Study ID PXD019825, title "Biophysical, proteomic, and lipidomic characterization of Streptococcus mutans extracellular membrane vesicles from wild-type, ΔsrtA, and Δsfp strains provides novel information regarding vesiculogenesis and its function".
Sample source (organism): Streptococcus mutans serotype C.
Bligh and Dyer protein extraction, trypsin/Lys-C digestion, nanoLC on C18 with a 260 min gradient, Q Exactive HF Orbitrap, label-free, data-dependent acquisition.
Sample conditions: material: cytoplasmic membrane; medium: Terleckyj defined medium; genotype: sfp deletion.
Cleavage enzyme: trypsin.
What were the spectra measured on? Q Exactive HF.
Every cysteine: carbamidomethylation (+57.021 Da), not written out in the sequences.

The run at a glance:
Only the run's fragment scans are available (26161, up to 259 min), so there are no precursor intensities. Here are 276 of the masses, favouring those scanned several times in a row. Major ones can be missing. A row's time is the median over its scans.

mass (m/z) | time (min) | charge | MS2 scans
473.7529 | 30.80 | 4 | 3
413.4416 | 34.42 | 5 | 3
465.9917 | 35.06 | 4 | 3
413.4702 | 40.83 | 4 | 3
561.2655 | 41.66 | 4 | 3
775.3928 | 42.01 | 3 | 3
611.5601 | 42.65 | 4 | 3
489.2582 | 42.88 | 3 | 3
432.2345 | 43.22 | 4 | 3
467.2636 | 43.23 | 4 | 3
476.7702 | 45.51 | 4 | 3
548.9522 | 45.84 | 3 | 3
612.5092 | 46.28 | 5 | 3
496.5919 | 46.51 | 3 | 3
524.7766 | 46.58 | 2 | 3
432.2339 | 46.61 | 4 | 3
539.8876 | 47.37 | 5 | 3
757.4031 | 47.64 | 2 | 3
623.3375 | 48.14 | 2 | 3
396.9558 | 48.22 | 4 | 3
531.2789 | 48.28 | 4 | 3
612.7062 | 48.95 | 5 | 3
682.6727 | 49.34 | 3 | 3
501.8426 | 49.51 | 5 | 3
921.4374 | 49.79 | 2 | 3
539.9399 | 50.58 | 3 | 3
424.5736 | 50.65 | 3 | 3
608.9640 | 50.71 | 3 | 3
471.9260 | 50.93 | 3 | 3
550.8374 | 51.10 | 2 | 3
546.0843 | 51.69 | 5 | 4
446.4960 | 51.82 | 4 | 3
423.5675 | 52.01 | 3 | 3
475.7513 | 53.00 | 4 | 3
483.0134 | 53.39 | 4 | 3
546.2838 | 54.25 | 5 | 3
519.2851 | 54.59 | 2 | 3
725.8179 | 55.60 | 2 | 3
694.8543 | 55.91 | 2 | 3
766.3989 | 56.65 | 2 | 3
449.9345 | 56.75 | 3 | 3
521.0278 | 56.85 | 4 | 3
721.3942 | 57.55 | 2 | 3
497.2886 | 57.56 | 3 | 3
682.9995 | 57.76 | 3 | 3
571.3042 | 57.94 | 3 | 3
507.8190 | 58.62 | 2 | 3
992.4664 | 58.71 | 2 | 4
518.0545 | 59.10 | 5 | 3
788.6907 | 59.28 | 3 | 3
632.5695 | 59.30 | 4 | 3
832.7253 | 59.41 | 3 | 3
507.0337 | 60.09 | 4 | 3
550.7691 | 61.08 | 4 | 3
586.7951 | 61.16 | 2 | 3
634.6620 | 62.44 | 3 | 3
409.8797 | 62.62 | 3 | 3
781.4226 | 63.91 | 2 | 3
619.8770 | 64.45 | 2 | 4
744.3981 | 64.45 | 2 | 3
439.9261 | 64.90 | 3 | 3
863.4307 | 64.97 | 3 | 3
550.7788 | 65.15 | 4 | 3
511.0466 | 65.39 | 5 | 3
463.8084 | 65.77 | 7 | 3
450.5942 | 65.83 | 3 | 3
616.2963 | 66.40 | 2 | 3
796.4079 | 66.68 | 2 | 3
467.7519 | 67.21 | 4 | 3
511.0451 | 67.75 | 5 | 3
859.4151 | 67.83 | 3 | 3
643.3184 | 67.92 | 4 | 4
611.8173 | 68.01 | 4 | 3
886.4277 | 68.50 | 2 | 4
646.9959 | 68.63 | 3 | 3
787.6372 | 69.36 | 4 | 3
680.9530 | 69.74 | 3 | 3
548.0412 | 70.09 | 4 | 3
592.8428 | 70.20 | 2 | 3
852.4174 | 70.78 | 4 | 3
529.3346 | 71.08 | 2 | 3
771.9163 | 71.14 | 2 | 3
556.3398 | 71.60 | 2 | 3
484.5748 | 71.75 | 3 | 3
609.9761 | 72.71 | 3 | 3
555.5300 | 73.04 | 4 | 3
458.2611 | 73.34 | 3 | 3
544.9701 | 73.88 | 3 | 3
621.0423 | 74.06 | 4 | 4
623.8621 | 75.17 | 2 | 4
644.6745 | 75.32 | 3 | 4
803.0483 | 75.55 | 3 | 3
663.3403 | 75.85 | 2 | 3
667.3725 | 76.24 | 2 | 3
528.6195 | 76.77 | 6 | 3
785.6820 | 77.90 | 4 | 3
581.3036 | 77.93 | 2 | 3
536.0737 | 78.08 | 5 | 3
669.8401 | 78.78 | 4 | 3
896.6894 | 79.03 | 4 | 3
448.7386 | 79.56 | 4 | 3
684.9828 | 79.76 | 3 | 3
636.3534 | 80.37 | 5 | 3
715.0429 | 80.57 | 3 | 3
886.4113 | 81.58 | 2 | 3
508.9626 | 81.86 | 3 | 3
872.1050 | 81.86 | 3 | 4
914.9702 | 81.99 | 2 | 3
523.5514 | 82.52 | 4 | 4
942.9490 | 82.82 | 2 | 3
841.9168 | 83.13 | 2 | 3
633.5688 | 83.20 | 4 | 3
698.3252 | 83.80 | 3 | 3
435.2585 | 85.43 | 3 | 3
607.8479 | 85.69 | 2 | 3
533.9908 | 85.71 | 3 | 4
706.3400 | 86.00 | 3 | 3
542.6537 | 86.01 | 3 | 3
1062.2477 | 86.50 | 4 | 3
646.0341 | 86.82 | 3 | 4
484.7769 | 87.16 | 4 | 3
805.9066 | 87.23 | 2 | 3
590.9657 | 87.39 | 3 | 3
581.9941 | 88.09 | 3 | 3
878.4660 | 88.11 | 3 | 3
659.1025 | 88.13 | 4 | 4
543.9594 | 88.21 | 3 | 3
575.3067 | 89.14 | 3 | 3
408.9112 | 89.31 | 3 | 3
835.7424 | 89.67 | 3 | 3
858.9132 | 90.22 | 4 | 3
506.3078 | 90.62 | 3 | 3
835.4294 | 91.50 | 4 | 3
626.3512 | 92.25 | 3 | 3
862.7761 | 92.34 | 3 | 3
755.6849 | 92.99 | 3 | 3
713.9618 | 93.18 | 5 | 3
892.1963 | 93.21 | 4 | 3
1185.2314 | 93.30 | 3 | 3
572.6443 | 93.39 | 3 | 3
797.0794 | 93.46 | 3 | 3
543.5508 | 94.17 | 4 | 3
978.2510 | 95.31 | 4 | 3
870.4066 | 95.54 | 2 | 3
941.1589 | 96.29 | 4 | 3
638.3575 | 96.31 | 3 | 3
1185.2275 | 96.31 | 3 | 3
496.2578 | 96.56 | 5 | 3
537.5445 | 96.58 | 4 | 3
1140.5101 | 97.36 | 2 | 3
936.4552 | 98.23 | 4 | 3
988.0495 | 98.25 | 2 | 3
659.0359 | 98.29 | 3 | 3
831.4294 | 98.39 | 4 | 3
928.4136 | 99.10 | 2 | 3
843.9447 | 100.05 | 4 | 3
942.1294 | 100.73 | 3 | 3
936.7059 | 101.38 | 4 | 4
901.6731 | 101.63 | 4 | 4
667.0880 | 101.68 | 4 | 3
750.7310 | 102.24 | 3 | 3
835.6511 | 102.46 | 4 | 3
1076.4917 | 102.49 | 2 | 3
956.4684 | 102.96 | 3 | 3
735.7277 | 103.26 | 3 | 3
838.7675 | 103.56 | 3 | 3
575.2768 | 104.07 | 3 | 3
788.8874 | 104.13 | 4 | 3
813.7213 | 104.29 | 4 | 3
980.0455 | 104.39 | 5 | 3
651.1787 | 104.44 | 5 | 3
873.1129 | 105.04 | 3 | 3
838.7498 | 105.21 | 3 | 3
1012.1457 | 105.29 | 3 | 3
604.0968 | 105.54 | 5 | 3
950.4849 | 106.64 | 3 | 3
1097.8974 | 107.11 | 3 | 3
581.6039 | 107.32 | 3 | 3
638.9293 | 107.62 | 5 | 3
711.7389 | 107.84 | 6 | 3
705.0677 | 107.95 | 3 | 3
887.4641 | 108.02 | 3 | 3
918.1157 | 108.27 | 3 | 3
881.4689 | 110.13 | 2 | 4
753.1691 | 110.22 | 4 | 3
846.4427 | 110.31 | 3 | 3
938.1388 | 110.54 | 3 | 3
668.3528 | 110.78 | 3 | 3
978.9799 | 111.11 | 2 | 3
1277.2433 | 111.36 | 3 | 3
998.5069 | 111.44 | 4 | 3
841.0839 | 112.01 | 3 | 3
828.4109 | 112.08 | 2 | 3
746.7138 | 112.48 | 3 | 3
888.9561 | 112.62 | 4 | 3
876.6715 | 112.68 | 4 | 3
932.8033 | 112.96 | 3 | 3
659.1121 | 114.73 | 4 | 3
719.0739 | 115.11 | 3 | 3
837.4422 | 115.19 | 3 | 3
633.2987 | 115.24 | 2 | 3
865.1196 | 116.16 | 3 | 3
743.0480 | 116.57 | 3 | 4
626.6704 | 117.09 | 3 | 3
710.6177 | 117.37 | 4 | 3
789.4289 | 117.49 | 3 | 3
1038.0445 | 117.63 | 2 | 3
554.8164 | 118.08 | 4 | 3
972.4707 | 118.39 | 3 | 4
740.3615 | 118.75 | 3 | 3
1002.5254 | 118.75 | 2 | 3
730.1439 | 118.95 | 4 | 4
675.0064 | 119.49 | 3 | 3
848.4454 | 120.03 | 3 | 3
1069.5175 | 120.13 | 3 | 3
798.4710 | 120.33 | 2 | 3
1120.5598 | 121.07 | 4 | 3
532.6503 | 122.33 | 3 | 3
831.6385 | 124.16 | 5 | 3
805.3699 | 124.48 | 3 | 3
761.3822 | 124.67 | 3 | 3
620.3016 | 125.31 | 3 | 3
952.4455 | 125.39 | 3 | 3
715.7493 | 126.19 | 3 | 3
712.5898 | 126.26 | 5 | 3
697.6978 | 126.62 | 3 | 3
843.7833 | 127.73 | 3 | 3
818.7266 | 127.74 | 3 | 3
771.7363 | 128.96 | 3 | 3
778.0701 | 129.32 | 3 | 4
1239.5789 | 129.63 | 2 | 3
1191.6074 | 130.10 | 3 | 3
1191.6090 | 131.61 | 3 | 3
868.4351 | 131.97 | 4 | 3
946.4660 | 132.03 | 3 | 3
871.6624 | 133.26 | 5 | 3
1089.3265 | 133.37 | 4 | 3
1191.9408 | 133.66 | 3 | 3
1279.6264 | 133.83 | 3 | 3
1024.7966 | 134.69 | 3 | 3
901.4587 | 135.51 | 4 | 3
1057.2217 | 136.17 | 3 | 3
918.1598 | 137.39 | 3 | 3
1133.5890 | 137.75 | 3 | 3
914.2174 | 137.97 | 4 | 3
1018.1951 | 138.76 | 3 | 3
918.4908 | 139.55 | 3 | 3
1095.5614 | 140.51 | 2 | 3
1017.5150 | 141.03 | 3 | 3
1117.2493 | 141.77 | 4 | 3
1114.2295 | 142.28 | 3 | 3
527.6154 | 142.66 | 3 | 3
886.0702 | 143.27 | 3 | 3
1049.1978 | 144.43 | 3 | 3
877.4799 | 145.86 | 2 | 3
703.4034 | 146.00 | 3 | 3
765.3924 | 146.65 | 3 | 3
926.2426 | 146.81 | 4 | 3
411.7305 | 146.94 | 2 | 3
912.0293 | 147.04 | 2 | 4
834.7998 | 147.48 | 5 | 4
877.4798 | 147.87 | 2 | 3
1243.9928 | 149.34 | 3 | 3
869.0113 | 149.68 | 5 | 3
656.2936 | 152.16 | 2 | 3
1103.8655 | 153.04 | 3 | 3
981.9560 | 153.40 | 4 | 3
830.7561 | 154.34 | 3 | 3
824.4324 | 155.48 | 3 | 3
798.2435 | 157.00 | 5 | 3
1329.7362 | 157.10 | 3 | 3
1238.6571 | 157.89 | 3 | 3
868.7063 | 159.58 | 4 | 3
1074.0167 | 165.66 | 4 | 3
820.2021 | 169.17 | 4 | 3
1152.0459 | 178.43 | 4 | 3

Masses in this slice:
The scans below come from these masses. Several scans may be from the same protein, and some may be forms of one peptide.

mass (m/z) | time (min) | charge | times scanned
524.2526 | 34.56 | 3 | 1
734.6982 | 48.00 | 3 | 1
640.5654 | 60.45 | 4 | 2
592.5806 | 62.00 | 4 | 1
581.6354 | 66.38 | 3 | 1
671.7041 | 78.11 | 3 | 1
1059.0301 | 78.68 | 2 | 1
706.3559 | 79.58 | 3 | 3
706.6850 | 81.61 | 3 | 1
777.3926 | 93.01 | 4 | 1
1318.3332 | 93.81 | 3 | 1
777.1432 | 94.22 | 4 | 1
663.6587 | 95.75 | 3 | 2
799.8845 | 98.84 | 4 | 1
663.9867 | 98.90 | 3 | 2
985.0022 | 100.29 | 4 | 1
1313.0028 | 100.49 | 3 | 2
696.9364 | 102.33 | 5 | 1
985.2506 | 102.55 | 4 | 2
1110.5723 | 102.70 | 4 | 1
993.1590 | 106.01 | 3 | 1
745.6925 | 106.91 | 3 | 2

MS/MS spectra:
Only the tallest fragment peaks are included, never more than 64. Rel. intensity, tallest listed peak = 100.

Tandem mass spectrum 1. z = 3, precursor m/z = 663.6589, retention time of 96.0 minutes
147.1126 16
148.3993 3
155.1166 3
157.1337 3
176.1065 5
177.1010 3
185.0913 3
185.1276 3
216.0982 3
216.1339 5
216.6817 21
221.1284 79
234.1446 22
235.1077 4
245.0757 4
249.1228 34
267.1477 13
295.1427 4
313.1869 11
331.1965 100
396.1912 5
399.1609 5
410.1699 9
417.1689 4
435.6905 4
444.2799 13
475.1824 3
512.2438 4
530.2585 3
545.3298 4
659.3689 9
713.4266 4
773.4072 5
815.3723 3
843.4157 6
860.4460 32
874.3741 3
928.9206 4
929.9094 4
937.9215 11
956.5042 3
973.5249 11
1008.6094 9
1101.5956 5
Peptide matches:
1) TFFFDETGALSNNTLPSK (confidence 99%)
Source protein: Glucosyltransferase-SI (gtfC, P13470)
Ion assignments:
147.1126 16 y1
148.3993 3 ?
155.1166 3 ?
157.1337 3 int(AL-CO)
176.1065 5 ?
177.1010 3 ?
185.0913 3 int(PS)
185.1276 3 int(AL)
216.0982 3 int(NT)
216.1339 5 y2-H2O
216.6817 21 ?
221.1284 79 a2
234.1446 22 y2
235.1077 4 ?
245.0757 4 int(DE)
249.1228 34 b2
267.1477 13 int(FF-CO)
295.1427 4 int(FF)
313.1869 11 y3-H2O
331.1965 100 y3
396.1912 5 b3
399.1609 5 ?
410.1699 9 int(FFD)
417.1689 4 int(SNNT)
435.6905 4 ?
444.2799 13 y4
475.1824 3 ?
512.2438 4 ?
530.2585 3 ?
545.3298 4 y5
659.3689 9 y6
713.4266 4 ?
773.4072 5 y7
815.3723 3 ?
843.4157 6 y8-NH3
860.4460 32 y8
874.3741 3 ?
928.9206 4 ?
929.9094 4 ?
937.9215 11 ?
956.5042 3 y9-NH3
973.5249 11 y9
1008.6094 9 ?
1101.5956 5 y11

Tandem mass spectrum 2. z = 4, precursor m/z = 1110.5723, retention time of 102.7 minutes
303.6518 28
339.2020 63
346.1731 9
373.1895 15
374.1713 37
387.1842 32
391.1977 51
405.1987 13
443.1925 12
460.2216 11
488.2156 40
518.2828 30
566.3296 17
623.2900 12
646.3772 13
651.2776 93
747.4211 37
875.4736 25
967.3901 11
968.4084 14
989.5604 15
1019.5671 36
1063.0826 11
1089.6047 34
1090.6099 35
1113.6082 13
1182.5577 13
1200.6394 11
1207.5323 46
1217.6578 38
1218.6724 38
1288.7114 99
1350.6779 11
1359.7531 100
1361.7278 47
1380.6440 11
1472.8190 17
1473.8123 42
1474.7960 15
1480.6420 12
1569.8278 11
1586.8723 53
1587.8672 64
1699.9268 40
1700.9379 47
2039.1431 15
Peptide matches:
1) QYVNYMNAQLGIHQTYNTATSPLQLNLAAQTIQTKIEEK isolated at M+3 (confidence 75%)
2) QYVNYMNAQLGIHQTYN[+0.9840]TATSPLQLNLAAQTIQTKIEEK isolated at M+2 (confidence 5%)
3) another sequence or form (confidence 20%)
The 1 Da shift has two readings: isotope or deamidation.
Source protein: Glucosyltransferase-SI (gtfC, P13470), if the peptide is right
Ion assignments (first sequence):
303.6518 28 ?
339.2020 63 int(PLQ)
346.1731 9 ?
373.1895 15 b3-H2O
374.1713 37 b3-NH3
387.1842 32 y3-H2O
391.1977 51 b3
405.1987 13 y3
443.1925 12 ?
460.2216 11 ?
488.2156 40 b4-NH3
518.2828 30 y4
566.3296 17 int(PLQLN)
623.2900 12 ?
646.3772 13 y5
651.2776 93 b5-NH3
747.4211 37 y6
875.4736 25 y7
967.3901 11 b8-NH3
968.4084 14 ?
989.5604 15 ?
1019.5671 36 y18^2
1063.0826 11 y19^2
1089.6047 34 y9
1090.6099 35 y9 M+1
1113.6082 13 y20^2
1182.5577 13 ?
1200.6394 11 y10-NH3
1207.5323 46 b10-H2O
1217.6578 38 y10
1218.6724 38 ?
1288.7114 99 y11
1350.6779 11 ?
1359.7531 100 y12
1361.7278 47 ?
1380.6440 11 ?
1472.8190 17 y13
1473.8123 42 y13 M+1
1474.7960 15 ?
1480.6420 12 ?
1569.8278 11 y14-NH3
1586.8723 53 y14
1587.8672 64 y14 M+1
1699.9268 40 y15
1700.9379 47 y15 M+1
2039.1431 15 ?

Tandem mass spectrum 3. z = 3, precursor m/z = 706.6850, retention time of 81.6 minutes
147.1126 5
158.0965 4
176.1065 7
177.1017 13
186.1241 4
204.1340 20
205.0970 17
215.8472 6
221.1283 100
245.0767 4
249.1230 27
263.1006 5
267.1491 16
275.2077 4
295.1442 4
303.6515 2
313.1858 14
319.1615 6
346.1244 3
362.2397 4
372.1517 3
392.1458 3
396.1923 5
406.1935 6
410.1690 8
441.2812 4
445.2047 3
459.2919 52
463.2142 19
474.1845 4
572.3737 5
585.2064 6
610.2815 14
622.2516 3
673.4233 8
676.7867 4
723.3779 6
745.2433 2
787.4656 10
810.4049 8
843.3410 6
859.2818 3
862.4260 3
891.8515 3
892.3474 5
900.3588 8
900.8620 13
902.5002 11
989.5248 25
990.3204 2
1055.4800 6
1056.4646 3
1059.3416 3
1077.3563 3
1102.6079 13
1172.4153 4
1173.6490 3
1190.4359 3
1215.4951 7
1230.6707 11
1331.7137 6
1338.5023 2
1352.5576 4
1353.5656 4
Compared with scan 1, the neutral mass is about 129.08 Da heavier. The peaks in common include that scan's b2, b3 and y1. Moved by the same mass: that scan's y7 to 902.5002 (y8 here), y8 to 989.5248 (y9 here), y9 to 1102.6079 (y10 here), y11 to 1230.6707 (y12 here).
Peptide matches:
1) TFFFDETGALSN[+0.9840]NTLPSKK (confidence 95%)
Source protein: Glucosyltransferase-SI (gtfC, P13470)
Ion assignments:
147.1126 5 y1
158.0965 4 ?
176.1065 7 ?
177.1017 13 ?
186.1241 4 ?
204.1340 20 ?
205.0970 17 ?
215.8472 6 ?
221.1283 100 a2
245.0767 4 int(DE)
249.1230 27 b2
263.1006 5 int(FD)
267.1491 16 int(FF-CO)
275.2077 4 y2
295.1442 4 int(FF)
303.6515 2 ?
313.1858 14 int(PSK)
319.1615 6 ?
346.1244 3 int(DET)
362.2397 4 y3
372.1517 3 ?
392.1458 3 int(FDE)
396.1923 5 b3
406.1935 6 ?
410.1690 8 int(FFD)
441.2812 4 y4-H2O
445.2047 3 ?
459.2919 52 y4
463.2142 19 ?
474.1845 4 ?
572.3737 5 y5
585.2064 6 ?
610.2815 14 ?
622.2516 3 ?
673.4233 8 y6
676.7867 4 ?
723.3779 6 ?
745.2433 2 ?
787.4656 10 y7
810.4049 8 ?
843.3410 6 ?
859.2818 3 ?
862.4260 3 ?
891.8515 3 ?
892.3474 5 ?
900.3588 8 ?
900.8620 13 ?
902.5002 11 y8
989.5248 25 y9
990.3204 2 ?
1055.4800 6 ?
1056.4646 3 ?
1059.3416 3 ?
1077.3563 3 ?
1102.6079 13 y10
1172.4153 4 ?
1173.6490 3 y11
1190.4359 3 ?
1215.4951 7 ?
1230.6707 11 y12
1331.7137 6 y13
1338.5023 2 ?
1352.5576 4 ?
1353.5656 4 ?

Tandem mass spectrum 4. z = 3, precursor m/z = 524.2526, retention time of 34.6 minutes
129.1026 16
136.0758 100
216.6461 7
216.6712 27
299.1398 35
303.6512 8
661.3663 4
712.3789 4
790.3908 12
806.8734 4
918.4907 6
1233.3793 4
Peptide matches:
1) YYYYKEDGTLQK (confidence 60%)
2) another sequence or form (confidence 40%)
Source protein: Glucosyltransferase-SI (gtfC, P13470), if the peptide is right
Ion assignments:
129.1026 16 y1-H2O
136.0758 100 immonium Y
216.6461 7 ?
216.6712 27 ?
299.1398 35 a2
303.6512 8 ?
661.3663 4 ?
712.3789 4 ?
790.3908 12 y7
806.8734 4 ?
918.4907 6 y8
1233.3793 4 ?

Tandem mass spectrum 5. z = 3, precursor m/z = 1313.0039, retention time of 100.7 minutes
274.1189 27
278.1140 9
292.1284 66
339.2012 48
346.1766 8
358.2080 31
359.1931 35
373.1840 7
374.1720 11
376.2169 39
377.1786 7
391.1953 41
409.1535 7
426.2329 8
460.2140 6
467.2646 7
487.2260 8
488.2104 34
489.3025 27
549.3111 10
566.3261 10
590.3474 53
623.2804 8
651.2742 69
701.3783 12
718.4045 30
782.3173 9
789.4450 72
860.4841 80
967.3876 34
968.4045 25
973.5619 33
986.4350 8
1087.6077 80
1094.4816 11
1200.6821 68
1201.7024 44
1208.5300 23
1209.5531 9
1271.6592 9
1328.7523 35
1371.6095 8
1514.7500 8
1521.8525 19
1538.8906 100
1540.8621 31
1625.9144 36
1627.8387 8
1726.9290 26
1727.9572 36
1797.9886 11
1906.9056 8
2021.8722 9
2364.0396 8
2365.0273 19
Peptide matches:
1) QYVNYMNAQLGIHQTYNTATSPLQLNLAAQTIQTK (confidence 90%)
Source protein: Glucosyltransferase-SI (gtfC, P13470)
Ion assignments:
274.1189 27 b2-H2O
278.1140 9 int(NY)
292.1284 66 b2
339.2012 48 int(PLQ)
346.1766 8 ?
358.2080 31 y3-H2O
359.1931 35 y3-NH3
373.1840 7 b3-H2O
374.1720 11 b3-NH3
376.2169 39 y3
377.1786 7 int(YVN)
391.1953 41 b3
409.1535 7 int(NYM)
426.2329 8 int(SPLQ)
460.2140 6 ?
467.2646 7 ?
487.2260 8 b4-H2O
488.2104 34 b4-NH3
489.3025 27 y4
549.3111 10 ?
566.3261 10 int(PLQLN)
590.3474 53 y5
623.2804 8 ?
651.2742 69 b5-NH3
701.3783 12 y6-NH3
718.4045 30 y6
782.3173 9 b6-NH3
789.4450 72 y7
860.4841 80 y8
967.3876 34 b8-NH3
968.4045 25 ?
973.5619 33 y9
986.4350 8 ?
1087.6077 80 y10
1094.4816 11 b9-H2O
1200.6821 68 y11
1201.7024 44 ?
1208.5300 23 b10-NH3
1209.5531 9 ?
1271.6592 9 y23^2
1328.7523 35 y12
1371.6095 8 ?
1514.7500 8 ?
1521.8525 19 y14-NH3
1538.8906 100 y14
1540.8621 31 ?
1625.9144 36 y15
1627.8387 8 ?
1726.9290 26 ?
1727.9572 36 ?
1797.9886 11 y17
1906.9056 8 b16-H2O
2021.8722 9 ?
2364.0396 8 ?
2365.0273 19 ?

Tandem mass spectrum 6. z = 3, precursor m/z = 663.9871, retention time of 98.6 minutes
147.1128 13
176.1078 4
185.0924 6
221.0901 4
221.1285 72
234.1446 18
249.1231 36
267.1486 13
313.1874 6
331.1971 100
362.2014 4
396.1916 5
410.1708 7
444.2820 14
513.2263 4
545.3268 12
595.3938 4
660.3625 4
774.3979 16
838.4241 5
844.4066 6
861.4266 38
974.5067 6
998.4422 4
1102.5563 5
Compared with scan 1, this peptide measures about 0.98 Da heavier. The peaks in common include scan 1's b2, b3, y1, y2, y3, y4 and y5. Moved by the same mass: that scan's y6 to 660.3625, y7 to 774.3979, y8 to 861.4266, y9 to 974.5067.
Peptide matches:
1) TFFFDETGALSNN[+0.9840]TLPSK (confidence 85%)
2) TFFFDETGALSN[+0.9840]NTLPSK (confidence 10%)
Same sequence; the site is what is uncertain.
Source protein: Glucosyltransferase-SI (gtfC, P13470)
Ion assignments (first sequence):
147.1128 13 y1
176.1078 4 ?
185.0924 6 int(PS)
221.0901 4 ?
221.1285 72 a2
234.1446 18 y2
249.1231 36 b2
267.1486 13 ?
313.1874 6 y3-H2O
331.1971 100 y3
362.2014 4 ?
396.1916 5 b3
410.1708 7 int(FFD)
444.2820 14 y4
513.2263 4 ?
545.3268 12 y5
595.3938 4 ?
660.3625 4 y6
774.3979 16 y7
838.4241 5 ?
844.4066 6 y8-NH3
861.4266 38 y8
974.5067 6 y9
998.4422 4 ?
1102.5563 5 ?

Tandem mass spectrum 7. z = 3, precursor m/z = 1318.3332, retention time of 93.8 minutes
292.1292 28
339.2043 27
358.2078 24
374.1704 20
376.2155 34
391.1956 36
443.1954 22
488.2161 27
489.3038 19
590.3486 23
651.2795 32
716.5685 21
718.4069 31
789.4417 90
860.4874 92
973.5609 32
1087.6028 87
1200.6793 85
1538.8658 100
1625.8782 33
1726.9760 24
Relative to scan 5, this peptide measures about 15.99 Da heavier. The peaks in common include that scan's y5, y6, y7, y8, y9, y10, y11 and y14.
Peptide matches:
1) QYVNYM[+15.9949]NAQLGIHQTYNTATSPLQLNLAAQTIQTK (confidence 90%)
Source protein: Glucosyltransferase-SI (gtfC, P13470)
Ion assignments:
292.1292 28 b2
339.2043 27 ?
358.2078 24 y3-H2O
374.1704 20 b3-NH3
376.2155 34 y3
391.1956 36 b3
443.1954 22 ?
488.2161 27 b4-NH3
489.3038 19 y4
590.3486 23 y5
651.2795 32 b5-NH3
716.5685 21 ?
718.4069 31 y6
789.4417 90 y7
860.4874 92 y8
973.5609 32 y9
1087.6028 87 y10
1200.6793 85 y11
1538.8658 100 y14
1625.8782 33 ?
1726.9760 24 y16

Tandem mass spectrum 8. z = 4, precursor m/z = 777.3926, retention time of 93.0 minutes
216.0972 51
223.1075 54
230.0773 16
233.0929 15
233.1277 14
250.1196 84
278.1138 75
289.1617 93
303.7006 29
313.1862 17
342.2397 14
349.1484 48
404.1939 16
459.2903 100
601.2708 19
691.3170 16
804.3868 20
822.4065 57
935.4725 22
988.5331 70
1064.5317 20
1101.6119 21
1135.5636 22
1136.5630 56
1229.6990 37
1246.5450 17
Peptide matches:
1) NYALNIN[+0.9840]GKTFFFDETGALSNNTLPSKK isolated at M+1 (confidence 75%)
2) NYALN[+0.9840]INGKTFFFDETGALSNNTLPSKK isolated at M+1 (confidence 10%)
Source protein: Glucosyltransferase-SI (gtfC, P13470)
Ion assignments (first sequence):
216.0972 51 int(NT)
223.1075 54 ?
230.0773 16 ?
233.0929 15 ?
233.1277 14 ?
250.1196 84 a2
278.1138 75 b2
289.1617 93 ?
303.7006 29 ?
313.1862 17 int(PSK)
342.2397 14 ?
349.1484 48 b3
404.1939 16 ?
459.2903 100 y4
601.2708 19 ?
691.3170 16 ?
804.3868 20 b7
822.4065 57 ?
935.4725 22 ?
988.5331 70 y9
1064.5317 20 ?
1101.6119 21 y10
1135.5636 22 ?
1136.5630 56 ?
1229.6990 37 y12
1246.5450 17 ?

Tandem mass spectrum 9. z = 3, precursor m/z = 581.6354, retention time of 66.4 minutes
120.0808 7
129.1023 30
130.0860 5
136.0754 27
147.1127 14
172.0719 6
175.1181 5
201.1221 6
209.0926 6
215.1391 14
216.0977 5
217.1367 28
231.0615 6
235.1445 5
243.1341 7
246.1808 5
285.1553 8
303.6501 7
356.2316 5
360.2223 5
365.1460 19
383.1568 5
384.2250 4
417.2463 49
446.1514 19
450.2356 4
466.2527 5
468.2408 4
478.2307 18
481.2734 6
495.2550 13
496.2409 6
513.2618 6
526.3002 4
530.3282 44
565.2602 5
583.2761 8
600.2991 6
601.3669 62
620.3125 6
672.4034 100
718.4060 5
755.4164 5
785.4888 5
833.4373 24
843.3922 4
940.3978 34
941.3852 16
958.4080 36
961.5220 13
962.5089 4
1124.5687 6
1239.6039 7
Peptide matches:
1) QPSSLSQDDIAALGNVK (confidence 99%)
Source protein: Glucosyltransferase-SI (gtfC, P13470)
Ion assignments:
120.0808 7 ?
129.1023 30 y1-H2O
130.0860 5 y1-NH3
136.0754 27 ?
147.1127 14 y1
172.0719 6 int(GN)
175.1181 5 ?
201.1221 6 int(SL)
209.0926 6 b2-NH3
215.1391 14 ?
216.0977 5 int(SQ)
217.1367 28 ?
231.0615 6 int(DD)
235.1445 5 ?
243.1341 7 ?
246.1808 5 y2
285.1553 8 a3
303.6501 7 ?
356.2316 5 ?
360.2223 5 y3
365.1460 19 ?
383.1568 5 b4-NH3
384.2250 4 int(LGNV)
417.2463 49 y4
446.1514 19 int(SQDD)
450.2356 4 ?
466.2527 5 ?
468.2408 4 ?
478.2307 18 ?
481.2734 6 ?
495.2550 13 b5-H2O
496.2409 6 b5-NH3
513.2618 6 b5
526.3002 4 ?
530.3282 44 y5
565.2602 5 ?
583.2761 8 b6-NH3
600.2991 6 b6
601.3669 62 y6
620.3125 6 ?
672.4034 100 y7
718.4060 5 ?
755.4164 5 ?
785.4888 5 y8
833.4373 24 ?
843.3922 4 b8
940.3978 34 b9-H2O
941.3852 16 b9-NH3
958.4080 36 b9
961.5220 13 ?
962.5089 4 ?
1124.5687 6 ?
1239.6039 7 ?

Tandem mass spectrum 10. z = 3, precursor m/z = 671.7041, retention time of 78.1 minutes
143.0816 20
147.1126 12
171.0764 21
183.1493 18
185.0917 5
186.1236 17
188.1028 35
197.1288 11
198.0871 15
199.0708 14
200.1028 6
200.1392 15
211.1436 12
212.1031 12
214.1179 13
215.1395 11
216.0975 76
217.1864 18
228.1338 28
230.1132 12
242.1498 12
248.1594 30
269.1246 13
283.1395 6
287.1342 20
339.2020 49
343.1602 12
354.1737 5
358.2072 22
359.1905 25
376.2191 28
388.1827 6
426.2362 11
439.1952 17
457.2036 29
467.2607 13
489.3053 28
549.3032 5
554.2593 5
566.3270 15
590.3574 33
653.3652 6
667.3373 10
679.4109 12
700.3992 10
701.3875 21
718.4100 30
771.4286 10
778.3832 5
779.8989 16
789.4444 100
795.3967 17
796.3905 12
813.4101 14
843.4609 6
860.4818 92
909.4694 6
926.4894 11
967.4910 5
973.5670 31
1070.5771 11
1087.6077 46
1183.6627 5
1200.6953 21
Compared with scan 5, this peptide measures about 1923.90 Da lighter. Shared peaks include that scan's y4, y5, y6, y7, y8, y9, y10 and y11.
Peptide matches:
1) NTATSPLQLNLAAQTIQTK (confidence 99%)
Source protein: Glucosyltransferase-SI (gtfC, P13470)
Ion assignments:
143.0816 20 int(AA)
147.1126 12 y1
171.0764 21 ?
183.1493 18 int(PL-CO)
185.0917 5 int(SP)
186.1236 17 ?
188.1028 35 a2
197.1288 11 int(TI-H2O)
198.0871 15 b2-H2O
199.0708 14 b2-NH3
200.1028 6 int(AQ)
200.1392 15 int(LN-CO)
211.1436 12 int(PL)
212.1031 12 int(QT-H2O)
214.1179 13 ?
215.1395 11 int(TI)
216.0975 76 b2
217.1864 18 ?
228.1338 28 int(LN)
230.1132 12 int(QT)
242.1498 12 int(LQ)
248.1594 30 y2
269.1246 13 b3-H2O
283.1395 6 ?
287.1342 20 b3
339.2020 49 int(PLQ)
343.1602 12 ?
354.1737 5 ?
358.2072 22 y3-H2O
359.1905 25 y3-NH3
376.2191 28 y3
388.1827 6 b4
426.2362 11 int(SPLQ)
439.1952 17 ?
457.2036 29 b5-H2O
467.2607 13 ?
489.3053 28 y4
549.3032 5 ?
554.2593 5 b6-H2O
566.3270 15 int(PLQLN)
590.3574 33 y5
653.3652 6 ?
667.3373 10 b7-H2O
679.4109 12 int(PLQLNL)
700.3992 10 y6-H2O
701.3875 21 y6-NH3
718.4100 30 y6
771.4286 10 y7-H2O
778.3832 5 ?
779.8989 16 ?
789.4444 100 y7
795.3967 17 b8-H2O
796.3905 12 b8-NH3
813.4101 14 b8
843.4609 6 y8-NH3
860.4818 92 y8
909.4694 6 b9-NH3
926.4894 11 b9
967.4910 5 ?
973.5670 31 y9
1070.5771 11 y10-NH3
1087.6077 46 y10
1183.6627 5 y11-NH3
1200.6953 21 y11

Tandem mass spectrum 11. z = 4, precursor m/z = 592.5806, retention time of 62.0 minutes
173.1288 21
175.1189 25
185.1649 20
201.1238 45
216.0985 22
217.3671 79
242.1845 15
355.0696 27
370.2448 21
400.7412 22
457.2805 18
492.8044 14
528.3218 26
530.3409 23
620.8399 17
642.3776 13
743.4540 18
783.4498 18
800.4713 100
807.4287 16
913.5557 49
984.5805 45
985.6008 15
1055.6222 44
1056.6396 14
Peptide matches:
1) LKQPSSLSQDDIAALGNVKNIR (confidence 99%)
Source protein: Glucosyltransferase-SI (gtfC, P13470)
Ion assignments:
173.1288 21 int(SL-CO)
175.1189 25 y1
185.1649 20 ?
201.1238 45 int(SL)
216.0985 22 int(SQ)
217.3671 79 ?
242.1845 15 b2
355.0696 27 ?
370.2448 21 b3
400.7412 22 y7^2
457.2805 18 y8^2
492.8044 14 y9^2
528.3218 26 y10^2
530.3409 23 y4
620.8399 17 ?
642.3776 13 y12^2
743.4540 18 y6
783.4498 18 y7-NH3
800.4713 100 y7
807.4287 16 y15^2
913.5557 49 y8
984.5805 45 y9
985.6008 15 ?
1055.6222 44 y10
1056.6396 14 ?

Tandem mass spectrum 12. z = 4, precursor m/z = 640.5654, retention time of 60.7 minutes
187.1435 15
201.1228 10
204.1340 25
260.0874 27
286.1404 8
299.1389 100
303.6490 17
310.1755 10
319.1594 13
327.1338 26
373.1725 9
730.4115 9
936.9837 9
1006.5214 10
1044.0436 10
Peptide matches:
1) YYYYKEDGTLQKNYALNIN[+0.9840]GK (confidence 60%)
2) another sequence or form (confidence 40%)
Source protein: Glucosyltransferase-SI (gtfC, P13470), if the peptide is right
Ion assignments:
187.1435 15 ?
201.1228 10 ?
204.1340 25 y2
260.0874 27 ?
286.1404 8 int(IN[+0.9840]G)
299.1389 100 a2
303.6490 17 ?
310.1755 10 ?
319.1594 13 y3
327.1338 26 b2
373.1725 9 int(KED)
730.4115 9 y7
936.9837 9 ?
1006.5214 10 ?
1044.0436 10 ?

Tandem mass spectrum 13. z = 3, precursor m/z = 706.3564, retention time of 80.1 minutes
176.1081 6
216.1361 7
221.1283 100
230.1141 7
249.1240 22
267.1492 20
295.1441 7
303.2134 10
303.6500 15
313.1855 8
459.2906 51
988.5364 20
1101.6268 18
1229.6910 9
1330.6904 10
Against scan 3, this peptide measures about 0.99 Da lighter. Recurring here: scan 3's b2 and y4. Moved by the same mass: scan 3's y9 to 988.5364, y10 to 1101.6268, y12 to 1229.6910.
Peptide matches:
1) TFFFDETGALSNNTLPSKK (confidence 90%)
Source protein: Glucosyltransferase-SI (gtfC, P13470)
Ion assignments:
176.1081 6 ?
216.1361 7 int(SK)
221.1283 100 a2
230.1141 7 int(TGA)
249.1240 22 b2
267.1492 20 int(FF-CO)
295.1441 7 int(FF)
303.2134 10 ?
303.6500 15 ?
313.1855 8 int(PSK)
459.2906 51 y4
988.5364 20 y9
1101.6268 18 y10
1229.6910 9 y12
1330.6904 10 ?

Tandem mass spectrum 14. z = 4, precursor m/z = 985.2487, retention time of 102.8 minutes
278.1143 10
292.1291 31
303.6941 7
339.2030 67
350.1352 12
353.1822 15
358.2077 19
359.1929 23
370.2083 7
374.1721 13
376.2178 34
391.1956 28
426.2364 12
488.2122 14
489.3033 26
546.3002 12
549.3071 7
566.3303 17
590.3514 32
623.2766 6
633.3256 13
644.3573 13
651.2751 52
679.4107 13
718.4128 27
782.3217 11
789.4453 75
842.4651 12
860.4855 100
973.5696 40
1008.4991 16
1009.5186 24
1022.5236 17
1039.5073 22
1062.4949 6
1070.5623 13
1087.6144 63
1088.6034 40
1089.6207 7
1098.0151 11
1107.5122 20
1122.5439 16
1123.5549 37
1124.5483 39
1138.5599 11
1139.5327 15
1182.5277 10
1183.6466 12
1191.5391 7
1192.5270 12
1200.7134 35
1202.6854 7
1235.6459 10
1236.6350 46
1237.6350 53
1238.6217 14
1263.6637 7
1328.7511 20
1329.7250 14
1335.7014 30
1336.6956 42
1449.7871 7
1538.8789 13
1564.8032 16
Peptide matches:
1) QYVNYMN[+0.9840]AQLGIHQTYNTATSPLQLNLAAQTIQTK (confidence 20%)
2) QYVNYMNAQLGIHQTYN[+0.9840]TATSPLQLNLAAQTIQTK (confidence 15%)
3) QYVNYMNAQ[+0.9840]LGIHQTYNTATSPLQLNLAAQTIQTK (confidence 15%)
4) QYVN[+0.9840]YMNAQLGIHQTYNTATSPLQLNLAAQTIQTK (confidence 10%)
5) another sequence or form (confidence 40%)
Same sequence; the site is what is uncertain.
Source protein: Glucosyltransferase-SI (gtfC, P13470), if the peptide is right
Ion assignments (first sequence):
278.1143 10 int(NY)
292.1291 31 b2
303.6941 7 ?
339.2030 67 int(PLQ)
350.1352 12 ?
353.1822 15 ?
358.2077 19 y3-H2O
359.1929 23 y3-NH3
370.2083 7 int(AQLG)
374.1721 13 b3-NH3
376.2178 34 y3
391.1956 28 b3
426.2364 12 int(SPLQ)
488.2122 14 b4-NH3
489.3033 26 y4
546.3002 12 ?
549.3071 7 ?
566.3303 17 int(PLQLN)
590.3514 32 y5
623.2766 6 ?
633.3256 13 ?
644.3573 13 ?
651.2751 52 b5-NH3
679.4107 13 int(PLQLNL)
718.4128 27 y6
782.3217 11 b6-NH3
789.4453 75 y7
842.4651 12 y8-H2O
860.4855 100 y8
973.5696 40 y9
1008.4991 16 ?
1009.5186 24 ?
1022.5236 17 ?
1039.5073 22 ?
1062.4949 6 b18-NH3^2
1070.5623 13 ?
1087.6144 63 y10
1088.6034 40 ?
1089.6207 7 ?
1098.0151 11 b19-NH3^2
1107.5122 20 ?
1122.5439 16 ?
1123.5549 37 ?
1124.5483 39 ?
1138.5599 11 ?
1139.5327 15 ?
1182.5277 10 ?
1183.6466 12 ?
1191.5391 7 b21-H2O^2
1192.5270 12 ?
1200.7134 35 y11
1202.6854 7 ?
1235.6459 10 ?
1236.6350 46 ?
1237.6350 53 ?
1238.6217 14 ?
1263.6637 7 ?
1328.7511 20 y12
1329.7250 14 ?
1335.7014 30 ?
1336.6956 42 ?
1449.7871 7 ?
1538.8789 13 y14
1564.8032 16 ?

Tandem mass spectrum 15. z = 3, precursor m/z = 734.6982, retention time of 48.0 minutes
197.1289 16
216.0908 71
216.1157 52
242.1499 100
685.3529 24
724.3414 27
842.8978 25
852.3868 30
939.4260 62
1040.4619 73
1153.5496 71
Peptide matches:
1) GALLYSN[+0.9840]NSKLTSQANSNYR (confidence 45%)
2) GALLYSNN[+0.9840]SKLTSQANSNYR (confidence 45%)
Source protein: Glucosyltransferase-SI (gtfC, P13470)
Ion assignments (first sequence):
197.1289 16 ?
216.0908 71 ?
216.1157 52 ?
242.1499 100 b3
685.3529 24 ?
724.3414 27 y6
842.8978 25 y15^2
852.3868 30 y7
939.4260 62 y8
1040.4619 73 y9
1153.5496 71 y10

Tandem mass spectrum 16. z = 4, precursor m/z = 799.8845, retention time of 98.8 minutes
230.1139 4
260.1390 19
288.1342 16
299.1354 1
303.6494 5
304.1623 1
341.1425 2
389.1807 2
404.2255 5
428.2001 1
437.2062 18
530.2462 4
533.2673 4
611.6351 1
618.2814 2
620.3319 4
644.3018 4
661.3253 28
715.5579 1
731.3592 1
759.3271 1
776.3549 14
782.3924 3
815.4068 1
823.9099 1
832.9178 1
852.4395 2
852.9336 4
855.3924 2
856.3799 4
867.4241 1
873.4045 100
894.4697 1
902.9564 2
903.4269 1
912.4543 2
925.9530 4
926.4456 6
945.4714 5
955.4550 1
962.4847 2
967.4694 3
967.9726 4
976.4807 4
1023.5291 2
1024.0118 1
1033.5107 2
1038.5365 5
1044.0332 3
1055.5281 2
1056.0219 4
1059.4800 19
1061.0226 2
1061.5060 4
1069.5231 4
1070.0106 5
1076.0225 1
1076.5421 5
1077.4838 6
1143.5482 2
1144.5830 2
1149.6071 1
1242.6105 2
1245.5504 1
Peptide matches:
1) TWTQSTEKDFRPLLM[+15.9949]TWWPDQETQR (confidence 99%)
Source protein: Glucosyltransferase-SI (gtfC, P13470)
Ion assignments:
230.1139 4 int(TQ)
260.1390 19 a2
288.1342 16 b2
299.1354 1 ?
303.6494 5 ?
304.1623 1 ?
341.1425 2 int(PDQ)
389.1807 2 b3
404.2255 5 y3
428.2001 1 y7-H2O^2
437.2062 18 y7^2
530.2462 4 y8^2
533.2673 4 y4
611.6351 1 ?
618.2814 2 ?
620.3319 4 ?
644.3018 4 y5-NH3
661.3253 28 y5
715.5579 1 ?
731.3592 1 ?
759.3271 1 y6-NH3
776.3549 14 y6
782.3924 3 ?
815.4068 1 ?
823.9099 1 ?
832.9178 1 ?
852.4395 2 b14^2
852.9336 4 b14^2 M+1
855.3924 2 y7-H2O
856.3799 4 y7-NH3
867.4241 1 ?
873.4045 100 y7
894.4697 1 ?
902.9564 2 ?
903.4269 1 ?
912.4543 2 ?
925.9530 4 b15^2
926.4456 6 ?
945.4714 5 ?
955.4550 1 ?
962.4847 2 ?
967.4694 3 b16-H2O^2
967.9726 4 b16-NH3^2
976.4807 4 b16^2
1023.5291 2 ?
1024.0118 1 ?
1033.5107 2 ?
1038.5365 5 ?
1044.0332 3 ?
1055.5281 2 ?
1056.0219 4 ?
1059.4800 19 y8
1061.0226 2 ?
1061.5060 4 ?
1069.5231 4 b17^2
1070.0106 5 ?
1076.0225 1 ?
1076.5421 5 ?
1077.4838 6 b9
1143.5482 2 ?
1144.5830 2 ?
1149.6071 1 ?
1242.6105 2 ?
1245.5504 1 ?

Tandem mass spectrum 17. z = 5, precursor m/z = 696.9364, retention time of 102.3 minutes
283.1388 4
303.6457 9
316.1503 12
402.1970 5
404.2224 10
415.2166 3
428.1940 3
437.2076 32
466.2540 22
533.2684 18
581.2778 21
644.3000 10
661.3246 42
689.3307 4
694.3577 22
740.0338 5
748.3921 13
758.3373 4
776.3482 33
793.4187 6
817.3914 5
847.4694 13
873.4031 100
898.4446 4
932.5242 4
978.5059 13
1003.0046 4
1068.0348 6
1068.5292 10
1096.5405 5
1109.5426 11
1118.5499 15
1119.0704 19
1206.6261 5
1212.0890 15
Relative to scan 16, the neutral mass is about 284.14 Da heavier. Shared peaks include that scan's y3, y4, y5, y6, y7 and y7^2. Shifted by that mass, divided by the ion's charge: that scan's b15^2 to 1068.0348 (b18^2 here), b16^2 to 1118.5499 (b19^2 here).
Peptide matches:
1) DGKTWTQSTEKDFRPLLMTWWPDQETQR (confidence 90%)
Source protein: Glucosyltransferase-SI (gtfC, P13470)
Ion assignments:
283.1388 4 b3-H2O
303.6457 9 ?
316.1503 12 ?
402.1970 5 b4
404.2224 10 y3
415.2166 3 ?
428.1940 3 y7-H2O^2
437.2076 32 y7^2
466.2540 22 ?
533.2684 18 y4
581.2778 21 ?
644.3000 10 y5-NH3
661.3246 42 y5
689.3307 4 b6
694.3577 22 ?
740.0338 5 ?
748.3921 13 ?
758.3373 4 y6-H2O
776.3482 33 y6
793.4187 6 ?
817.3914 5 b7
847.4694 13 ?
873.4031 100 y7
898.4446 4 ?
932.5242 4 ?
978.5059 13 ?
1003.0046 4 ?
1068.0348 6 b18^2
1068.5292 10 b18^2 M+1
1096.5405 5 ?
1109.5426 11 b19-H2O^2
1118.5499 15 b19^2
1119.0704 19 ?
1206.6261 5 ?
1212.0890 15 ?
Another precursor seems to contribute: ALHDNFSIKEGLM[+15.9949]TTIHAYTGDQMVLDGPHR, charge 5, m/z 697.54; its peaks: y4 466.2540, y5 581.2778, y6 694.3577, b8 898.4446

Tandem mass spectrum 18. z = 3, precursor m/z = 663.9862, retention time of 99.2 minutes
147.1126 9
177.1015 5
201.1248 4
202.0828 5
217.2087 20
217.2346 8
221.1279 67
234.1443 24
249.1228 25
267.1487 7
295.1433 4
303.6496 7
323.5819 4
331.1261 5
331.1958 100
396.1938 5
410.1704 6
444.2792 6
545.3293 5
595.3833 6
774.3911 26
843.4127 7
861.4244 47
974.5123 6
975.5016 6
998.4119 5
Same precursor as scan 6. Recurring here: scan 6's y1, y2, y3, y4, y5, y7, y8 and y9.
Peptide matches:
1) TFFFDETGALSNN[+0.9840]TLPSK (confidence 50%)
2) TFFFDETGALSN[+0.9840]NTLPSK (confidence 45%)
Same sequence; the site is what is uncertain.
Source protein: Glucosyltransferase-SI (gtfC, P13470)
Ion assignments (first sequence):
147.1126 9 y1
177.1015 5 ?
201.1248 4 int(LS)
202.0828 5 int(SN)
217.2087 20 ?
217.2346 8 ?
221.1279 67 a2
234.1443 24 y2
249.1228 25 b2
267.1487 7 int(FF-CO)
295.1433 4 int(FF)
303.6496 7 ?
323.5819 4 ?
331.1261 5 int(NN[+0.9840]T)
331.1958 100 y3
396.1938 5 b3
410.1704 6 int(FFD)
444.2792 6 y4
545.3293 5 y5
595.3833 6 ?
774.3911 26 y7
843.4127 7 y8-H2O
861.4244 47 y8
974.5123 6 y9
975.5016 6 ?
998.4119 5 b9-H2O

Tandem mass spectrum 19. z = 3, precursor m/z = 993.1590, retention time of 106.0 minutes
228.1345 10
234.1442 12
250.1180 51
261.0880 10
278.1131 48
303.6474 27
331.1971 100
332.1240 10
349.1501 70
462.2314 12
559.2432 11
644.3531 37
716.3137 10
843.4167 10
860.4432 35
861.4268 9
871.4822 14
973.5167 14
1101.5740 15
Compared with scan 1, this peptide measures about 988.50 Da heavier. The peaks in common include that scan's y2, y3, y8, y9 and y11.
Peptide matches:
1) NYALNIN[+0.9840]GKTFFFDETGALSNNTLPSK (confidence 65%)
2) NYALNINGKTFFFDETGALSNNTLPSK isolated at M+1 (confidence 15%)
3) NYALN[+0.9840]INGKTFFFDETGALSNNTLPSK (confidence 10%)
The 1 Da shift has two readings: isotope or deamidation.
Source protein: Glucosyltransferase-SI (gtfC, P13470)
Ion assignments (first sequence):
228.1345 10 int(LN)
234.1442 12 y2
250.1180 51 a2
261.0880 10 b2-NH3
278.1131 48 b2
303.6474 27 ?
331.1971 100 y3
332.1240 10 b3-NH3
349.1501 70 b3
462.2314 12 b4
559.2432 11 b5-NH3
644.3531 37 ?
716.3137 10 ?
843.4167 10 y8-NH3
860.4432 35 y8
861.4268 9 ?
871.4822 14 ?
973.5167 14 y9
1101.5740 15 y11

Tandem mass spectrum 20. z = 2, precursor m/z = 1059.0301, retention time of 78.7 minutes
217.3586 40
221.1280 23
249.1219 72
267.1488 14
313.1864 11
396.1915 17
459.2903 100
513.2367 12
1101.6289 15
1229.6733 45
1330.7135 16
The same neutral mass as scan 13, at another charge. Recurring here: scan 13's b2, y4, y10 and y12.
Peptide matches:
1) TFFFDETGALSNNTLPSKK (confidence 90%)
Source protein: Glucosyltransferase-SI (gtfC, P13470)
Ion assignments:
217.3586 40 ?
221.1280 23 a2
249.1219 72 b2
267.1488 14 ?
313.1864 11 int(PSK)
396.1915 17 b3
459.2903 100 y4
513.2367 12 ?
1101.6289 15 y10
1229.6733 45 y12
1330.7135 16 y13

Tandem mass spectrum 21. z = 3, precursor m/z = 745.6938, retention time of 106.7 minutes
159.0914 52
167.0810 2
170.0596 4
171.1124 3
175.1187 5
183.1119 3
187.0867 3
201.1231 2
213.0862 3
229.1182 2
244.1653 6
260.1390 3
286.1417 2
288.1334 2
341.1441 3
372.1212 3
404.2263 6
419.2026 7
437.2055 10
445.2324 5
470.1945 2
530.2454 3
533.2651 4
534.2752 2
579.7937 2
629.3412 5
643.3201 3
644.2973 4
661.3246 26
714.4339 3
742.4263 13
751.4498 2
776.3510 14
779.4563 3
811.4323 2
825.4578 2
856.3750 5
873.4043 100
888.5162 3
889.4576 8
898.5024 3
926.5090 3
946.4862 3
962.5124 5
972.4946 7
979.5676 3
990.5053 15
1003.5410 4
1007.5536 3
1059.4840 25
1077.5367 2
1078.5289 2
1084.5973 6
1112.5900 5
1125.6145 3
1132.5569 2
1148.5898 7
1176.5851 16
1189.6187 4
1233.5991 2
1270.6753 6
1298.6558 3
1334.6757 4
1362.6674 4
Against scan 16, this peptide measures about 961.45 Da lighter. The peaks in common include scan 16's y3, y4, y5, y6, y7, y7^2, y8 and y8^2. Shifted by that mass, divided by the ion's charge: that scan's b15^2 to 445.2324 (b7^2 here).
Peptide matches:
1) DFRPLLM[+15.9949]TWWPDQETQR (confidence 99%)
Source protein: Glucosyltransferase-SI (gtfC, P13470)
Ion assignments:
159.0914 52 immonium W
167.0810 2 ?
170.0596 4 ?
171.1124 3 ?
175.1187 5 y1
183.1119 3 ?
187.0867 3 ?
201.1231 2 ?
213.0862 3 int(PD)
229.1182 2 ?
244.1653 6 ?
260.1390 3 int(TW-CO)
286.1417 2 ?
288.1334 2 int(TW)
341.1441 3 int(PDQ)
372.1212 3 ?
404.2263 6 y3
419.2026 7 b3
437.2055 10 y7^2
445.2324 5 b7^2
470.1945 2 ?
530.2454 3 y8^2
533.2651 4 y4
534.2752 2 ?
579.7937 2 b9-H2O^2
629.3412 5 b5
643.3201 3 y5-H2O
644.2973 4 y5-NH3
661.3246 26 y5
714.4339 3 ?
742.4263 13 b6
751.4498 2 ?
776.3510 14 y6
779.4563 3 ?
811.4323 2 ?
825.4578 2 b7-CH4SO
856.3750 5 y7-NH3
873.4043 100 y7
888.5162 3 ?
889.4576 8 b7
898.5024 3 ?
926.5090 3 b8-CH4SO
946.4862 3 ?
962.5124 5 a8
972.4946 7 b8-H2O
979.5676 3 ?
990.5053 15 b8
1003.5410 4 ?
1007.5536 3 ?
1059.4840 25 y8
1077.5367 2 ?
1078.5289 2 ?
1084.5973 6 ?
1112.5900 5 b9-CH4SO
1125.6145 3 ?
1132.5569 2 ?
1148.5898 7 a9
1176.5851 16 b9
1189.6187 4 ?
1233.5991 2 ?
1270.6753 6 ?
1298.6558 3 ?
1334.6757 4 a10
1362.6674 4 b10

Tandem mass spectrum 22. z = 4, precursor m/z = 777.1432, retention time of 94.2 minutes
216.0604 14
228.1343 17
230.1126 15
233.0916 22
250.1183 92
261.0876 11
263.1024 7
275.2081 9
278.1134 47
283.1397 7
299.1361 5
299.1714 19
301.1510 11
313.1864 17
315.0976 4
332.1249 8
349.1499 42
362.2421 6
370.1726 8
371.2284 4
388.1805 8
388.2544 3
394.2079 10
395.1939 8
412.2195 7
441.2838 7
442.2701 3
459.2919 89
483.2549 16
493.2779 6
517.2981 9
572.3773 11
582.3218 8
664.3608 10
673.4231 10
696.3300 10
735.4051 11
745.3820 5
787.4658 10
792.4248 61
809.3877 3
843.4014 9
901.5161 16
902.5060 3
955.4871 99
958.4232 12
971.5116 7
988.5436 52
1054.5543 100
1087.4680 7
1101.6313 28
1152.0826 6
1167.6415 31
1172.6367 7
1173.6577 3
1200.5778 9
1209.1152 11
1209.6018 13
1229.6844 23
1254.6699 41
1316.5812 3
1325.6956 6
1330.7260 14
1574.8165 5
Relative to scan 3, this peptide measures about 987.51 Da heavier. Recurring here: scan 3's y2, y3, y4, y5, y6 and y7.
Peptide matches:
1) NYALNIN[+0.9840]GKTFFFDETGALSNNTLPSKK (confidence 75%)
2) NYALNINGKTFFFDETGALSNNTLPSKK isolated at M+1 (confidence 10%)
3) NYALN[+0.9840]INGKTFFFDETGALSNNTLPSKK (confidence 5%)
The 1 Da shift has two readings: isotope or deamidation.
Source protein: Glucosyltransferase-SI (gtfC, P13470)
Ion assignments (first sequence):
216.0604 14 ?
228.1343 17 int(LN)
230.1126 15 int(TGA)
233.0916 22 ?
250.1183 92 a2
261.0876 11 b2-NH3
263.1024 7 int(FD)
275.2081 9 y2
278.1134 47 b2
283.1397 7 ?
299.1361 5 ?
299.1714 19 int(ALN)
301.1510 11 int(N[+0.9840]GK)
313.1864 17 int(PSK)
315.0976 4 ?
332.1249 8 b3-NH3
349.1499 42 b3
362.2421 6 y3
370.1726 8 ?
371.2284 4 ?
388.1805 8 ?
388.2544 3 ?
394.2079 10 ?
395.1939 8 ?
412.2195 7 ?
441.2838 7 y4-H2O
442.2701 3 y4-NH3
459.2919 89 y4
483.2549 16 ?
493.2779 6 ?
517.2981 9 ?
572.3773 11 y5
582.3218 8 ?
664.3608 10 ?
673.4231 10 y6
696.3300 10 ?
735.4051 11 ?
745.3820 5 ?
787.4658 10 y7
792.4248 61 ?
809.3877 3 ?
843.4014 9 b8-H2O
901.5161 16 y8
902.5060 3 ?
955.4871 99 ?
958.4232 12 ?
971.5116 7 b9-H2O
988.5436 52 y9
1054.5543 100 ?
1087.4680 7 ?
1101.6313 28 y10
1152.0826 6 ?
1167.6415 31 ?
1172.6367 7 ?
1173.6577 3 ?
1200.5778 9 y22-NH3^2
1209.1152 11 y22^2
1209.6018 13 ?
1229.6844 23 y12
1254.6699 41 ?
1316.5812 3 ?
1325.6956 6 ?
1330.7260 14 y13
1574.8165 5 y15

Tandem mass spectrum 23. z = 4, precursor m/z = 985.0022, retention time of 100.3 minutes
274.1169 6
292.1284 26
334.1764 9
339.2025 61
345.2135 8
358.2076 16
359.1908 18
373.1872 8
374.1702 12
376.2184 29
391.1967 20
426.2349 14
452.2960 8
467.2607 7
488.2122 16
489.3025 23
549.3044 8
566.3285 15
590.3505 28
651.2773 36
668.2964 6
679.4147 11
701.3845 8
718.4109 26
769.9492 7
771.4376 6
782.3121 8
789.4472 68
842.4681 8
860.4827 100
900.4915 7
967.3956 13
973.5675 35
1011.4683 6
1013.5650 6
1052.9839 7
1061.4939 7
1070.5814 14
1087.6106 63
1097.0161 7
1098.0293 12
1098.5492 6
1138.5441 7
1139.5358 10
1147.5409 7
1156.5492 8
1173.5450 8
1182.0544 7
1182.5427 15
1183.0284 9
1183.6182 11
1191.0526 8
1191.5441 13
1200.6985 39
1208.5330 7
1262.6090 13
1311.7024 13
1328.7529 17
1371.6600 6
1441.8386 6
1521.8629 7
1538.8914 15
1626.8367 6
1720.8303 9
Same neutral mass as scan 5, at another charge and at about the same time. Recurring here: that scan's y6, y7, y8, y9, y10, y11, y12 and y14.
Peptide matches:
1) QYVNYMNAQLGIHQTYNTATSPLQLNLAAQTIQTK (confidence 90%)
Source protein: Glucosyltransferase-SI (gtfC, P13470)
Ion assignments:
274.1169 6 b2-H2O
292.1284 26 b2
334.1764 9 ?
339.2025 61 int(PLQ)
345.2135 8 ?
358.2076 16 y3-H2O
359.1908 18 y3-NH3
373.1872 8 b3-H2O
374.1702 12 b3-NH3
376.2184 29 y3
391.1967 20 b3
426.2349 14 int(SPLQ)
452.2960 8 ?
467.2607 7 ?
488.2122 16 b4-NH3
489.3025 23 y4
549.3044 8 ?
566.3285 15 int(PLQLN)
590.3505 28 y5
651.2773 36 b5-NH3
668.2964 6 ?
679.4147 11 int(PLQLNL)
701.3845 8 y6-NH3
718.4109 26 y6
769.9492 7 y14^2
771.4376 6 y7-H2O
782.3121 8 b6-NH3
789.4472 68 y7
842.4681 8 y8-H2O
860.4827 100 y8
900.4915 7 ?
967.3956 13 b8-NH3
973.5675 35 y9
1011.4683 6 b17-NH3^2
1013.5650 6 ?
1052.9839 7 ?
1061.4939 7 b18-H2O^2
1070.5814 14 y10-NH3
1087.6106 63 y10
1097.0161 7 b19-H2O^2
1098.0293 12 ?
1098.5492 6 ?
1138.5441 7 ?
1139.5358 10 ?
1147.5409 7 b20-H2O^2
1156.5492 8 b20^2
1173.5450 8 ?
1182.0544 7 ?
1182.5427 15 ?
1183.0284 9 ?
1183.6182 11 ?
1191.0526 8 b21-H2O^2
1191.5441 13 b21-NH3^2
1200.6985 39 y11
1208.5330 7 b10-NH3
1262.6090 13 ?
1311.7024 13 ?
1328.7529 17 y12
1371.6600 6 ?
1441.8386 6 y13
1521.8629 7 y14-NH3
1538.8914 15 y14
1626.8367 6 y30-NH3^2
1720.8303 9 ?

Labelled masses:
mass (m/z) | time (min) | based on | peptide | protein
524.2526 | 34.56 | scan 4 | YYYYKEDGTLQK (uncertain) | gtfC, if the peptide is right
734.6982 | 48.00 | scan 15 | GALLYSN[+0.9840]NSKLTSQANSNYR (uncertain) | gtfC
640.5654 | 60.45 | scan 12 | YYYYKEDGTLQKNYALNIN[+0.9840]GK (uncertain) | gtfC, if the peptide is right
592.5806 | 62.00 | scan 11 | LKQPSSLSQDDIAALGNVKNIR | gtfC
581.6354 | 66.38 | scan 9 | QPSSLSQDDIAALGNVK | gtfC
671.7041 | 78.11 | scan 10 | NTATSPLQLNLAAQTIQTK | gtfC
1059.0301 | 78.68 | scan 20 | TFFFDETGALSNNTLPSKK | gtfC
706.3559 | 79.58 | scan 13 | TFFFDETGALSNNTLPSKK | gtfC
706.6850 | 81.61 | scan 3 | TFFFDETGALSN[+0.9840]NTLPSKK | gtfC
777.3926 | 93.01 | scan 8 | NYALNIN[+0.9840]GKTFFFDETGALSNNTLPSKK isolated at M+1 (uncertain) | gtfC
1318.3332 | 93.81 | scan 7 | QYVNYM[+15.9949]NAQLGIHQTYNTATSPLQLNLAAQTIQTK | gtfC
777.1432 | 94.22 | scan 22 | NYALNIN[+0.9840]GKTFFFDETGALSNNTLPSKK (uncertain) | gtfC
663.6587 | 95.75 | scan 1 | TFFFDETGALSNNTLPSK | gtfC
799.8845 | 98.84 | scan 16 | TWTQSTEKDFRPLLM[+15.9949]TWWPDQETQR | gtfC
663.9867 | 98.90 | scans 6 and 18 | TFFFDETGALSNN[+0.9840]TLPSK (site uncertain) | gtfC
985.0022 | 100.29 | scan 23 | QYVNYMNAQLGIHQTYNTATSPLQLNLAAQTIQTK | gtfC
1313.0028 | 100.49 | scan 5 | QYVNYMNAQLGIHQTYNTATSPLQLNLAAQTIQTK | gtfC
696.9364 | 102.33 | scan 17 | DGKTWTQSTEKDFRPLLMTWWPDQETQR | gtfC
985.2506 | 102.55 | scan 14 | QYVNYMN[+0.9840]AQLGIHQTYNTATSPLQLNLAAQTIQTK (only a guess) | gtfC, if the peptide is right
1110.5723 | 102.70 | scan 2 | QYVNYMNAQLGIHQTYNTATSPLQLNLAAQTIQTKIEEK isolated at M+3 (uncertain) | gtfC, if the peptide is right
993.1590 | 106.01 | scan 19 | NYALNIN[+0.9840]GKTFFFDETGALSNNTLPSK (uncertain) | gtfC
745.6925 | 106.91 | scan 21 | DFRPLLM[+15.9949]TWWPDQETQR | gtfC

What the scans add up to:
- Scans 1, 3, 5, 6, 7, 8, 9, 10, 11, 13, 15, 16, 17, 18, 19, 20, 21, 22 and 23: 12 peptides of Glucosyltransferase-SI (gtfC, P13470). These scans cover residues 167-188, 206-233, 280-342 and 385-404 of its 1455 residues. Scans 2, 4, 12 and 14 may belong here too.